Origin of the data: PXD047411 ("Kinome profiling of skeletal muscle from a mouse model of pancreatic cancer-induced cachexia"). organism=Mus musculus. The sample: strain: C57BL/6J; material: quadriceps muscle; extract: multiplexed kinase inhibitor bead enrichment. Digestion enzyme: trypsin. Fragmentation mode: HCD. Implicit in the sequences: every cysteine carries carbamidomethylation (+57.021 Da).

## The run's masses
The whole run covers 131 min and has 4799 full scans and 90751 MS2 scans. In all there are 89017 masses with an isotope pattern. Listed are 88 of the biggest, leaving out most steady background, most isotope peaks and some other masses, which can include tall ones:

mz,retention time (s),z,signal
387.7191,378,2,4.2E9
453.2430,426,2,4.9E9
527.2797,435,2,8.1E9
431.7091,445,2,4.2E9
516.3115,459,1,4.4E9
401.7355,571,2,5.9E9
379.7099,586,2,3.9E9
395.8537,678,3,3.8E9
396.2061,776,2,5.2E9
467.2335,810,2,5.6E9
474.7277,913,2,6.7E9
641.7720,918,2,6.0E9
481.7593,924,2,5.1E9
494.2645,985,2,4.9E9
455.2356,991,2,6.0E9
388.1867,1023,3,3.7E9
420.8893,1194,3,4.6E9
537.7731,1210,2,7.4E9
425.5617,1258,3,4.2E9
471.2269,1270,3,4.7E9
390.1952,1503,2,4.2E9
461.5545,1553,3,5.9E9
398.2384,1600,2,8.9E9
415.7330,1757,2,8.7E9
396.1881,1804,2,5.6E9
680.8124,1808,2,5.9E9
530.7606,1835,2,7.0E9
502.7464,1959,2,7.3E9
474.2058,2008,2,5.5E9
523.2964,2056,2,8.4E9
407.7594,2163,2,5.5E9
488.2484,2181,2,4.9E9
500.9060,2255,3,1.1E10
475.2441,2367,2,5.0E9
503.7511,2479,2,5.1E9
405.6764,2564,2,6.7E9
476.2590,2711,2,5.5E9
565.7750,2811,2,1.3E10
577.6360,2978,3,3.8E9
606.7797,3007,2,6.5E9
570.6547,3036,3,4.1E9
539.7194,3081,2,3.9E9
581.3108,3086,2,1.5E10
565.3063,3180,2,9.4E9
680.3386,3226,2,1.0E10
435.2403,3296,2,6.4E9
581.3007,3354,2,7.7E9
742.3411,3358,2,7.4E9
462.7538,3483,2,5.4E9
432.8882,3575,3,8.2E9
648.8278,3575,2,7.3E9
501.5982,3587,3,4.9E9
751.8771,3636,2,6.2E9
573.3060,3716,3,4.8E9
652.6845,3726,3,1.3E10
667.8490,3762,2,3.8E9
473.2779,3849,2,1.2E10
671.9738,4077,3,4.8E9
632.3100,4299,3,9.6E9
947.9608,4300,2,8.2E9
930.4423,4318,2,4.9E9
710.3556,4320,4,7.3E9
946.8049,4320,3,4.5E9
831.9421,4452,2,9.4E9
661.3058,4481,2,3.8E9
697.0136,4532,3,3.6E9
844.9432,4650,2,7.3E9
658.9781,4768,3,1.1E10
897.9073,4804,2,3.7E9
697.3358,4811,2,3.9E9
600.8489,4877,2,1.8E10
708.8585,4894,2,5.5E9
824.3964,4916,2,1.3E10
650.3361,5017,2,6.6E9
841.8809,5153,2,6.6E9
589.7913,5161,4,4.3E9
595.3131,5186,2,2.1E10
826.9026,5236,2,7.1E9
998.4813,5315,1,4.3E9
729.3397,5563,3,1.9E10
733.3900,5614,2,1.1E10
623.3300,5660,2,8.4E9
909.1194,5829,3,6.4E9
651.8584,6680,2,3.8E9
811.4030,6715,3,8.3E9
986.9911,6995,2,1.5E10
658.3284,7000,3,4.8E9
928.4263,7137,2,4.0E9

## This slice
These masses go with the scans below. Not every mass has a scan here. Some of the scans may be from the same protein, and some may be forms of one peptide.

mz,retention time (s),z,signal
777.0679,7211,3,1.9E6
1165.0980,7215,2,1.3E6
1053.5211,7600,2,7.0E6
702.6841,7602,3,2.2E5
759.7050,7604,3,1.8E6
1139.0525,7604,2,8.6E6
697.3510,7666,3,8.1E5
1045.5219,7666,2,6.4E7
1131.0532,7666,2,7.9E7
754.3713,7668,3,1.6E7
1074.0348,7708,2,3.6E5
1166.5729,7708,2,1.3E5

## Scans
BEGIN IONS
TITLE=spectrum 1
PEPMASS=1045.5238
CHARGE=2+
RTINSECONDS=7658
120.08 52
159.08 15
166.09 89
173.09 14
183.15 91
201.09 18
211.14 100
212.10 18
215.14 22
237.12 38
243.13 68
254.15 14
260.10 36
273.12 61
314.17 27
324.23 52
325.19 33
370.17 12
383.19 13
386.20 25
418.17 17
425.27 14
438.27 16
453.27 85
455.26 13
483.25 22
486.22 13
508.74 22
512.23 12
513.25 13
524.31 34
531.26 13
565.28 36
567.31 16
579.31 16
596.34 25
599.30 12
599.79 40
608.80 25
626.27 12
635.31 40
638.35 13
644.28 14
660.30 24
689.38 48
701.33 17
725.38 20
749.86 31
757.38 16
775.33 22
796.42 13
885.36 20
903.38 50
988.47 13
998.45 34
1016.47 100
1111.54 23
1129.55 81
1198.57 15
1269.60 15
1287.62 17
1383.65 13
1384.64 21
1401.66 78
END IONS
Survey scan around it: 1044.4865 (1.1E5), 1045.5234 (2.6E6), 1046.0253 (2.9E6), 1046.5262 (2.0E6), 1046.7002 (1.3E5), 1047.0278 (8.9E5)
Identified fragments:
mz,ion
120.08,F immonium
159.08,internal GT
166.09,y1
173.09,internal EA-CO
183.15,internal PL-CO
201.09,internal EA
211.14,internal PL
212.10,internal NP
215.14,internal TL
237.12,y2
243.13,internal LE
260.10,b2
273.12,internal SAN
314.17,internal LEA
324.23,internal PLL
325.19,internal NPL
370.17,internal SANP
386.20,internal ISAN
418.17,b4
438.27,internal NPLL
453.27,internal PLLE
486.22,internal LEDQ
513.25,b5-H2O
524.31,internal PLLEA
531.26,b5
660.30,b6
689.38,y6
775.33,b7
903.38,b8
988.47,a9
998.45,b9-H2O
1016.47,b9
1111.54,b10-H2O
1129.55,b10
1198.57,b11-H2O
1269.60,b12-H2O
1287.62,b12
1383.65,b13-H2O
1384.64,b13-NH3
1401.66,b13
Call: MQGTLEDQIISANPLLEAF
Assignment confidence: 0.98
Source protein: Myosin-4 (Myh4, Q5SX39) (or a close relative)

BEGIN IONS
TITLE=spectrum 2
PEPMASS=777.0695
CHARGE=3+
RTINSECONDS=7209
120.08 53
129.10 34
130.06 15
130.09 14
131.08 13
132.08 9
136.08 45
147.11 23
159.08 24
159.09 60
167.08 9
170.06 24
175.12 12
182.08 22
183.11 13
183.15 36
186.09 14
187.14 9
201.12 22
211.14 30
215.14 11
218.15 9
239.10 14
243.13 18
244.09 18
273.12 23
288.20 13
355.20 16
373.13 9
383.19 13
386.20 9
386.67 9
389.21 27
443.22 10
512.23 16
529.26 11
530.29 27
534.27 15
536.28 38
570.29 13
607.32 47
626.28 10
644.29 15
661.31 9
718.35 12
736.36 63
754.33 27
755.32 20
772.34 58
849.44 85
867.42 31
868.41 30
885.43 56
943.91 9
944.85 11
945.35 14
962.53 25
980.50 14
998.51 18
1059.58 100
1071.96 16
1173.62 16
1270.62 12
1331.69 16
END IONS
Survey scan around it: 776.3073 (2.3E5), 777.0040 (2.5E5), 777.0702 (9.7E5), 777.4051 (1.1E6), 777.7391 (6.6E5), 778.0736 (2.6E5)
Identified fragments:
mz,ion
120.08,F immonium
129.10,y1-H2O
130.09,y1-NH3
131.08,internal GT-CO
147.11,y1
159.08,internal GT
183.15,internal PL-CO
186.09,b2
187.14,internal TL-CO
201.12,y2-NH3
211.14,internal PL
215.14,internal TL
218.15,y2
243.13,internal LE
244.09,internal DQ
273.12,internal SAN
383.19,b4-NH3
386.20,internal ISAN
389.21,y4
512.23,b5-NH3
529.26,b5
530.29,y10 2+
536.28,y5
607.32,y6
626.28,b6-H2O
644.29,b6
718.35,y7-H2O
736.36,y7
754.33,b7-H2O
755.32,b7-NH3
772.34,b7
849.44,y8
867.42,b8-H2O
868.41,b8-NH3
885.43,b8
962.53,y9
980.50,b9-H2O
998.51,b9
1059.58,y10
1173.62,y11
1270.62,b12
1331.69,y13
Call: QGTLEDQIISANPLLEAFGNAK
Assignment confidence: 0.99
Source protein: Myosin-4 (Myh4, Q5SX39) (or a close relative)

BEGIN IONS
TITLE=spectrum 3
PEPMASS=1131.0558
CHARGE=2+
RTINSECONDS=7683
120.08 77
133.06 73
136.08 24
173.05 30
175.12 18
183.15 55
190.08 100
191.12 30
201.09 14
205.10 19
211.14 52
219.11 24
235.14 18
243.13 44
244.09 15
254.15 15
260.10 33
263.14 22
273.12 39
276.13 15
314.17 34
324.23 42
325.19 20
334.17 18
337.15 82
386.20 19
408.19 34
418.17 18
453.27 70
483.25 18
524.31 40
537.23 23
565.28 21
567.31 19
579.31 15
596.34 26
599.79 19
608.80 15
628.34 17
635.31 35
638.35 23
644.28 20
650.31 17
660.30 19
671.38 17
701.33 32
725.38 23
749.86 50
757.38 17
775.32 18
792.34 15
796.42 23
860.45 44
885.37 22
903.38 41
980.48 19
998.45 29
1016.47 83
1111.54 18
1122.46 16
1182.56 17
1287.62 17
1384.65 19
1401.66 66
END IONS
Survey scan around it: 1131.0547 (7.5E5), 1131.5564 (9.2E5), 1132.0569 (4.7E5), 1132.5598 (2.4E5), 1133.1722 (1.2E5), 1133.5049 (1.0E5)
Compared with scan 1, this peptide measures about 171.06 Da heavier. The two peak together, so the shorter may have broken off the longer in the ion source. Shared peaks include that scan's b2, b4, b6, b7, b8, b9, b12 and b13. Shifted by that mass: that scan's y1 to 337.15 (y3 here), y2 to 408.19 (y4 here), y6 to 860.45 (y8 here).
Identified fragments:
mz,ion
120.08,F immonium
133.06,y1
173.05,y2-NH3
183.15,internal PL-CO
190.08,y2
191.12,internal AF-CO
201.09,internal EA
205.10,internal FG
211.14,internal PL
219.11,internal AF
243.13,internal LE
244.09,internal DQ
260.10,b2
273.12,internal SAN
276.13,internal AFG
314.17,internal LEA
324.23,internal PLL
325.19,internal NPL
337.15,y3
386.20,internal ISAN
408.19,y4
418.17,b4
453.27,internal PLLE
524.31,internal PLLEA
537.23,y5
650.31,y6
660.30,b6
671.38,internal PLLEAF
775.32,b7
860.45,y8
885.37,b8-H2O
903.38,b8
998.45,b9-H2O
1016.47,b9
1111.54,b10-H2O
1287.62,b12
1384.65,b13-NH3
1401.66,b13
Call: MQGTLEDQIISANPLLEAFGN
Assignment confidence: 0.99
Source protein: Myosin-4 (Myh4, Q5SX39) (or a close relative)

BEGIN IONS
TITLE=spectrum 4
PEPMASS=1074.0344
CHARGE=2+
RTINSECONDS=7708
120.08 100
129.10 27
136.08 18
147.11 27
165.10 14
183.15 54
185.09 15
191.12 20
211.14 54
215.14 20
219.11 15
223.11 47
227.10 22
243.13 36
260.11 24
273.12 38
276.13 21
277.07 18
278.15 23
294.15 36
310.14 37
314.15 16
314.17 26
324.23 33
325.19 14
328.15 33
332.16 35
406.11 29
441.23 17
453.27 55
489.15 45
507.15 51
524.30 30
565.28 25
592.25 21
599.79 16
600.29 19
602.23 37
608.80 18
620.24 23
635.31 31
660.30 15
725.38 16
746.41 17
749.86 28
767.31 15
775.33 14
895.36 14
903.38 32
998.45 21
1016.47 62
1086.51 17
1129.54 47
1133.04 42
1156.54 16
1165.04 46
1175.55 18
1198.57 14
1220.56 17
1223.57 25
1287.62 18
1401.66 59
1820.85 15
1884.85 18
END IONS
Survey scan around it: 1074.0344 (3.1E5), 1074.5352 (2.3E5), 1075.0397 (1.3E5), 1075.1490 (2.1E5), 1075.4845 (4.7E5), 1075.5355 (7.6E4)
Relative to scan 1, this peptide measures about 57.02 Da heavier. Shared peaks include that scan's b2, b6, b7, b8, b9, b10, b12 and b13. Shifted by that mass: that scan's y1 to 223.11 (y2 here), y2 to 294.15 (y3 here), y6 to 746.41 (y7 here).
Identified fragments:
mz,ion
120.08,F immonium
223.11,y2
260.11,b2
273.12,internal SAN
276.13,y3-H2O
294.15,y3
314.17,internal LEA
324.23,internal PLL
325.19,internal NPL
453.27,internal PLLE
524.30,internal PLLEA
660.30,b6
746.41,y7
775.33,b7
903.38,b8
998.45,b9-H2O
1016.47,b9
1129.54,b10
1198.57,b11-H2O
1287.62,b12
1401.66,b13
Call: MQGTLEDQIISANPLLEAFG
Assignment confidence: 0.99
Source protein: Myosin-4 (Myh4, Q5SX39) (or a close relative)

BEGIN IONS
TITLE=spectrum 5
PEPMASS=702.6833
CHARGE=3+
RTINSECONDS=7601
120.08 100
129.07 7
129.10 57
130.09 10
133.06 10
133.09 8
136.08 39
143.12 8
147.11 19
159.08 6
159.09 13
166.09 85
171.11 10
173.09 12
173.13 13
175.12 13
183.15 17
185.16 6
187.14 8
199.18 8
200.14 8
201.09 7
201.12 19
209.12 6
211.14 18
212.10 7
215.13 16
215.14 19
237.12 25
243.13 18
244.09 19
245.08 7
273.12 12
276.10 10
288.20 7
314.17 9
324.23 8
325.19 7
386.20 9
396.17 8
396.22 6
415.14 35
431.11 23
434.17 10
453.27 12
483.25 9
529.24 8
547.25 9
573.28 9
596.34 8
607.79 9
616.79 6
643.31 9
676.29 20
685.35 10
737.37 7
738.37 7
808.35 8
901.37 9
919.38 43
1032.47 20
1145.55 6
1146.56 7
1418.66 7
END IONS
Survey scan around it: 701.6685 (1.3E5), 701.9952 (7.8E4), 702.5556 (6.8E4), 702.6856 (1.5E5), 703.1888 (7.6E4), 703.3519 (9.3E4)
Relative to scan 1, the neutral mass is about 16.00 Da heavier. The peaks in common include that scan's y1 and y2. Shifted by that mass: scan 1's b2 to 276.10, b4 to 434.17, b5 to 547.25, b6 to 676.29, b8 to 919.38.
Identified fragments:
mz,ion
120.08,F immonium
166.09,y1
212.10,b2-CH4SO
237.12,y2
273.12,internal SAN
276.10,b2
314.17,internal LEA
324.23,internal PLL
325.19,internal NPL
386.20,internal ISAN
396.22,internal ANPL
434.17,b4
453.27,internal PLLE
483.25,b5-CH4SO
529.24,b5-H2O
547.25,b5
676.29,b6
901.37,b8-H2O
919.38,b8
1032.47,b9
1145.55,b10
1146.56,b10 iso1
Call: M[+15.9949]QGTLEDQIISANPLLEAF
Assignment confidence: 0.99
Source protein: Myosin-4 (Myh4, Q5SX39) (or a close relative)

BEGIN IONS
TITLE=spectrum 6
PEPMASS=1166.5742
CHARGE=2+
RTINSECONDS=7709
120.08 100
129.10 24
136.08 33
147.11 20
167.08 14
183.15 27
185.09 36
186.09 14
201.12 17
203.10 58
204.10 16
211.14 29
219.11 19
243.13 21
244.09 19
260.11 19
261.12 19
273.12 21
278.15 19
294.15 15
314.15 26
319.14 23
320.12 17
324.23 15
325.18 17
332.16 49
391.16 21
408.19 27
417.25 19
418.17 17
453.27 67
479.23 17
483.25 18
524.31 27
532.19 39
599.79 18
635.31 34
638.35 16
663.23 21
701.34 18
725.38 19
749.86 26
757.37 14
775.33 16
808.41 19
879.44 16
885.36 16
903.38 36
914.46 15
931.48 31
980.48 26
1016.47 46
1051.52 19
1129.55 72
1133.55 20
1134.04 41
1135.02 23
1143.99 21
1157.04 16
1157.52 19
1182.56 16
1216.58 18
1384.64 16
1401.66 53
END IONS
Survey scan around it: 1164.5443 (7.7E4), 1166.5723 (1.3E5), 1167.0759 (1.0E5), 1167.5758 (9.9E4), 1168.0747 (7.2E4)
Against scan 3, this peptide measures about 71.04 Da heavier. Recurring here: that scan's b2, b4, b7, b8, b9 and b13. Moved by the same mass: that scan's y1 to 204.10 (y2 here), y2 to 261.12 (y3 here), y3 to 408.19 (y4 here), y4 to 479.23 (y5 here), y8 to 931.48 (y9 here).
Identified fragments:
mz,ion
120.08,F immonium
186.09,y2-H2O
204.10,y2
244.09,y3-NH3
260.11,b2
261.12,y3
273.12,internal SAN
319.14,internal FGN
324.23,internal PLL
325.18,internal NPL
391.16,y4-NH3
408.19,y4
418.17,b4
453.27,internal PLLE
479.23,y5
524.31,internal PLLEA
775.33,b7
885.36,b8-H2O
903.38,b8
914.46,y9-NH3
931.48,y9
1016.47,b9
1129.55,b10
1216.58,b11
1384.64,b13-NH3
1401.66,b13
Call: MQGTLEDQIISANPLLEAFGNA
Assignment confidence: 0.99
Source protein: Myosin-4 (Myh4, Q5SX39) (or a close relative)

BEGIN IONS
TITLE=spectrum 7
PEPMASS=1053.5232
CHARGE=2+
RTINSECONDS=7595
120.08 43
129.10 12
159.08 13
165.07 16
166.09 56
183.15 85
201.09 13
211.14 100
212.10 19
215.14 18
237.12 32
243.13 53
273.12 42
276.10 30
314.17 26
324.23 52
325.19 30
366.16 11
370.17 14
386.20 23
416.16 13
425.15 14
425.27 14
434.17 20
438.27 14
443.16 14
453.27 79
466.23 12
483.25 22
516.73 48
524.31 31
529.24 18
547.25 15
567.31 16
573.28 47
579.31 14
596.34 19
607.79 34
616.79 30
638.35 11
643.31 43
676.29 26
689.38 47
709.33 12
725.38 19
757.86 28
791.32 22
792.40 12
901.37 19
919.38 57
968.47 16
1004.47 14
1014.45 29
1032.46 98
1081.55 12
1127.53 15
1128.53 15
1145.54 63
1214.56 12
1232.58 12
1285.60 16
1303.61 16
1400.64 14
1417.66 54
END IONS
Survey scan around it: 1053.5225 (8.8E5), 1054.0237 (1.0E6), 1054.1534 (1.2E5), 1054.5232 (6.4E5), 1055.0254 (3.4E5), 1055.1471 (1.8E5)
Same neutral mass as scan 5, at another charge and at about the same time. Recurring here: scan 5's b4, b5, b6, b8, b9, b10, y1 and y2.
Identified fragments:
mz,ion
120.08,F immonium
159.08,internal GT
166.09,y1
183.15,internal PL-CO
201.09,internal EA
211.14,internal PL
212.10,b2-CH4SO
215.14,internal TL
237.12,y2
243.13,internal LE
273.12,internal SAN
276.10,b2
314.17,internal LEA
324.23,internal PLL
325.19,internal NPL
366.16,y3
370.17,b4-CH4SO
386.20,internal ISAN
416.16,b4-H2O
434.17,b4
438.27,internal NPLL
453.27,internal PLLE
483.25,b5-CH4SO
524.31,internal PLLEA
529.24,b5-H2O
547.25,b5
676.29,b6
689.38,y6
791.32,b7
901.37,b8-H2O
919.38,b8
968.47,b9-CH4SO
1004.47,a9
1014.45,b9-H2O
1032.46,b9
1081.55,b10-CH4SO
1127.53,b10-H2O
1128.53,b10-H2O iso1
1145.54,b10
1214.56,b11-H2O
1232.58,b11
1285.60,b12-H2O
1303.61,b12
1400.64,b13-NH3
1417.66,b13
Call: M[+15.9949]QGTLEDQIISANPLLEAF
Assignment confidence: 0.99
Source protein: Myosin-4 (Myh4, Q5SX39) (or a close relative)

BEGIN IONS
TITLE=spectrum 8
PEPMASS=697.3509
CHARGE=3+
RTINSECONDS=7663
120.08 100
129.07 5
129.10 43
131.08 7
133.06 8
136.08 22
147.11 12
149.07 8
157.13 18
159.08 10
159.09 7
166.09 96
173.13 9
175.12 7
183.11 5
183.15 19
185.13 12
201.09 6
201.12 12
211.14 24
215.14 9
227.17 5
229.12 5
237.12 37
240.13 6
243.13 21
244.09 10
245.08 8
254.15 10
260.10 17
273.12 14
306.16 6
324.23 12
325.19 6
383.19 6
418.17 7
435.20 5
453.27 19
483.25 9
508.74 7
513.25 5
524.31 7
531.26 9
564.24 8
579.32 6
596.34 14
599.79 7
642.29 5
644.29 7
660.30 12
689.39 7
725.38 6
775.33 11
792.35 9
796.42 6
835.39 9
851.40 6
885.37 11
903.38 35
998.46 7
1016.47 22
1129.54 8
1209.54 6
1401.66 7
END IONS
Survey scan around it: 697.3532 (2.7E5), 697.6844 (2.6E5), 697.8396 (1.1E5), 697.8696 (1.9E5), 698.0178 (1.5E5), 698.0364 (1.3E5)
Same neutral mass as scan 1, at another charge and at about the same time. Recurring here: that scan's b7, b8, b9, b10, b13, y1, y2 and y6.
Identified fragments:
mz,ion
120.08,F immonium
131.08,internal GT-CO
159.08,internal GT
166.09,y1
173.13,internal IS-CO
183.11,internal IS-H2O
183.15,internal PL-CO
201.09,internal EA
201.12,internal IS
211.14,internal PL
215.14,internal TL
227.17,internal II
237.12,y2
243.13,internal LE
244.09,internal DQ
245.08,internal ED
260.10,b2
273.12,internal SAN
324.23,internal PLL
325.19,internal NPL
418.17,b4
453.27,internal PLLE
513.25,b5-H2O
524.31,internal PLLEA
531.26,b5
642.29,b6-H2O
660.30,b6
689.39,y6
775.33,b7
885.37,b8-H2O
903.38,b8
998.46,b9-H2O
1016.47,b9
1129.54,b10
1401.66,b13
Call: MQGTLEDQIISANPLLEAF
Assignment confidence: 0.99
Source protein: Myosin-4 (Myh4, Q5SX39) (or a close relative)

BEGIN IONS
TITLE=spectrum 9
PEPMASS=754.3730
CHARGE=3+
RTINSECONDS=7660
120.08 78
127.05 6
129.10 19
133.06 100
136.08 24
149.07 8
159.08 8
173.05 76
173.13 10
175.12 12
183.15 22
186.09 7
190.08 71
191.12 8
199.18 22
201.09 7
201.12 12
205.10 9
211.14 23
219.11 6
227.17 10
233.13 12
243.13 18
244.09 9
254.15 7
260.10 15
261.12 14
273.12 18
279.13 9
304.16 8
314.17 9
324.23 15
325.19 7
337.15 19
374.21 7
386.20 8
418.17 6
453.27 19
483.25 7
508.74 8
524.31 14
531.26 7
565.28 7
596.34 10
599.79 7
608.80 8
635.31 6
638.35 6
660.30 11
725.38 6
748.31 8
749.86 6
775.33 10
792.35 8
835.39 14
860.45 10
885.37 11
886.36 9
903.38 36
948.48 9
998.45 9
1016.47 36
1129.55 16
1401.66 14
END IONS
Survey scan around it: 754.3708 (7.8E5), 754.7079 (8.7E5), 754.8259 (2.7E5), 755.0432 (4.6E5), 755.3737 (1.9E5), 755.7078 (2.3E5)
Same neutral mass as scan 3, at another charge and at about the same time. The peaks in common include that scan's b7, b8, b9, b13, y1, y2, y3 and y8.
Identified fragments:
mz,ion
120.08,F immonium
133.06,y1
159.08,internal GT
173.05,y2-NH3
173.13,internal IS-CO
183.15,internal PL-CO
186.09,internal QG
190.08,y2
191.12,internal AF-CO
199.18,internal II-CO
201.09,internal EA
201.12,internal IS
205.10,internal FG
211.14,internal PL
219.11,internal AF
227.17,internal II
243.13,internal LE
244.09,internal DQ
260.10,b2
273.12,internal SAN
314.17,internal LEA
324.23,internal PLL
325.19,internal NPL
337.15,y3
386.20,internal ISAN
418.17,b4
453.27,internal PLLE
524.31,internal PLLEA
531.26,b5
660.30,b6
775.33,b7
860.45,y8
885.37,b8-H2O
886.36,b8-NH3
903.38,b8
998.45,b9-H2O
1016.47,b9
1129.55,b10
1401.66,b13
Call: MQGTLEDQIISANPLLEAFGN
Assignment confidence: 0.99
Source protein: Myosin-4 (Myh4, Q5SX39) (or a close relative)

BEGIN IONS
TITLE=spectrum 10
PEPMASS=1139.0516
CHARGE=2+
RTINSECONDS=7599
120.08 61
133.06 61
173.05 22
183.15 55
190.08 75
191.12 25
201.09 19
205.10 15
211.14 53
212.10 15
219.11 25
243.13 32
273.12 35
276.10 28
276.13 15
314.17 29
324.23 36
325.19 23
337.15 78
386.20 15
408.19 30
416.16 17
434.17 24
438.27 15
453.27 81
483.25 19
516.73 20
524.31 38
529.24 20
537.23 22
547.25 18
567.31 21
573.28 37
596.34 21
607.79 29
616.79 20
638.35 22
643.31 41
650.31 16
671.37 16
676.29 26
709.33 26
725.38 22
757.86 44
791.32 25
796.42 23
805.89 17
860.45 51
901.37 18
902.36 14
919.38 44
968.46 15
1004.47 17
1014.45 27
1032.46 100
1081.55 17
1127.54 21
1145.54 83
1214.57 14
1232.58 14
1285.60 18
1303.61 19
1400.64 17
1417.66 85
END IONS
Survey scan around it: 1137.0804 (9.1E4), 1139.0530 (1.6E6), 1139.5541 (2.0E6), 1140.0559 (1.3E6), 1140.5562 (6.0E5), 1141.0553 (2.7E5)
Relative to scan 9, this peptide measures about 15.99 Da heavier. The peaks in common include scan 9's y1, y2, y3 and y8. Shifted by that mass: scan 9's b2 to 276.10, b4 to 434.17, b5 to 547.25, b6 to 676.29, b7 to 791.32.
Identified fragments:
mz,ion
120.08,F immonium
133.06,y1
173.05,y2-NH3
183.15,internal PL-CO
190.08,y2
191.12,internal AF-CO
201.09,internal EA
205.10,internal FG
211.14,internal PL
212.10,b2-CH4SO
219.11,internal AF
243.13,internal LE
273.12,internal SAN
276.10,b2
276.13,internal AFG
314.17,internal LEA
324.23,internal PLL
325.19,internal NPL
337.15,y3
386.20,internal ISAN
408.19,y4
416.16,b4-H2O
434.17,b4
438.27,internal NPLL
453.27,internal PLLE
483.25,b5-CH4SO
524.31,internal PLLEA
529.24,b5-H2O
537.23,y5
547.25,b5
650.31,y6
671.37,internal PLLEAF
676.29,b6
791.32,b7
860.45,y8
901.37,b8-H2O
902.36,b8-NH3
919.38,b8
968.46,b9-CH4SO
1004.47,a9
1014.45,b9-H2O
1032.46,b9
1081.55,b10-CH4SO
1127.54,b10-H2O
1145.54,b10
1214.57,b11-H2O
1232.58,b11
1285.60,b12-H2O
1303.61,b12
1400.64,b13-NH3
1417.66,b13
Call: M[+15.9949]QGTLEDQIISANPLLEAFGN
Assignment confidence: 0.95
Source protein: Myosin-4 (Myh4, Q5SX39) (or a close relative)

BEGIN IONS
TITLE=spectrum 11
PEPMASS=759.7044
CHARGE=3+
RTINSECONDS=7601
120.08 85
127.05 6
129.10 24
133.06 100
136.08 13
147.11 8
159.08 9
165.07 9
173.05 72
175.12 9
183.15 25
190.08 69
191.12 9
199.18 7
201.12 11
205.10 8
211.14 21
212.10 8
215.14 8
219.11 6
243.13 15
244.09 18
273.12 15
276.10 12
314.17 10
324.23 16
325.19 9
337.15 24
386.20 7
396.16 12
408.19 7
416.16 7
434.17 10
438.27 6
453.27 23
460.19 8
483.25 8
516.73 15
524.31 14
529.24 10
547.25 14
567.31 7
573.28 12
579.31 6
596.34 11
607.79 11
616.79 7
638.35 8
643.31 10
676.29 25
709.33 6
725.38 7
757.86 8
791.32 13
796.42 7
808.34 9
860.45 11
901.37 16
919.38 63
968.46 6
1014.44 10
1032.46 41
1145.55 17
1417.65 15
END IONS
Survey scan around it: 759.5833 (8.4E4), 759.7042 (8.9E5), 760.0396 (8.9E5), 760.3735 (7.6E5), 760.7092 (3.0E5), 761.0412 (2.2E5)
Same neutral mass as scan 10, in a different charge state and at about the same time. Recurring here: scan 10's b9, b10, b13, y1, y2, y3, y4 and y8.
Identified fragments:
mz,ion
120.08,F immonium
133.06,y1
159.08,internal GT
173.05,y2-NH3
183.15,internal PL-CO
190.08,y2
191.12,internal AF-CO
201.12,internal IS
205.10,internal FG
211.14,internal PL
212.10,b2-CH4SO
215.14,internal TL
219.11,internal AF
243.13,internal LE
244.09,internal DQ
273.12,internal SAN
276.10,b2
314.17,internal LEA
324.23,internal PLL
325.19,internal NPL
337.15,y3
386.20,internal ISAN
408.19,y4
416.16,b4-H2O
434.17,b4
438.27,internal NPLL
453.27,internal PLLE
483.25,b5-CH4SO
524.31,internal PLLEA
529.24,b5-H2O
547.25,b5
676.29,b6
791.32,b7
860.45,y8
901.37,b8-H2O
919.38,b8
968.46,b9-CH4SO
1014.44,b9-H2O
1032.46,b9
1145.55,b10
1417.65,b13
Call: M[+15.9949]QGTLEDQIISANPLLEAFGN
Assignment confidence: 0.99
Source protein: Myosin-4 (Myh4, Q5SX39) (or a close relative)

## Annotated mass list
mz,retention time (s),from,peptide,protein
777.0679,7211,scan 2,QGTLEDQIISANPLLEAFGNAK,Myh4 (or a close relative)
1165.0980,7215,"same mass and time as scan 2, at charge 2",QGTLEDQIISANPLLEAFGNAK,Myh4 (or a close relative)
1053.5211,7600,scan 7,M[+15.9949]QGTLEDQIISANPLLEAF,Myh4 (or a close relative)
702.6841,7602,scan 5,M[+15.9949]QGTLEDQIISANPLLEAF,Myh4 (or a close relative)
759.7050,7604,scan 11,M[+15.9949]QGTLEDQIISANPLLEAFGN,Myh4 (or a close relative)
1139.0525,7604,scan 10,M[+15.9949]QGTLEDQIISANPLLEAFGN,Myh4 (or a close relative)
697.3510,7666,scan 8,MQGTLEDQIISANPLLEAF,Myh4 (or a close relative)
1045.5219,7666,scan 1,MQGTLEDQIISANPLLEAF,Myh4 (or a close relative)
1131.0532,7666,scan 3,MQGTLEDQIISANPLLEAFGN,Myh4 (or a close relative)
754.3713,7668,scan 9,MQGTLEDQIISANPLLEAFGN,Myh4 (or a close relative)
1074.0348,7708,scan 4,MQGTLEDQIISANPLLEAFG,Myh4 (or a close relative)
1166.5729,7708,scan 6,MQGTLEDQIISANPLLEAFGNA,Myh4 (or a close relative)

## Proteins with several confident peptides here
- Scans 1, 2, 3, 4, 5, 6, 7, 8, 9, 10 and 11: 5 peptides of Myosin-4 (Myh4, Q5SX39). These scans cover residues 215-237 of its 1939 residues. Each could also come from a close relative.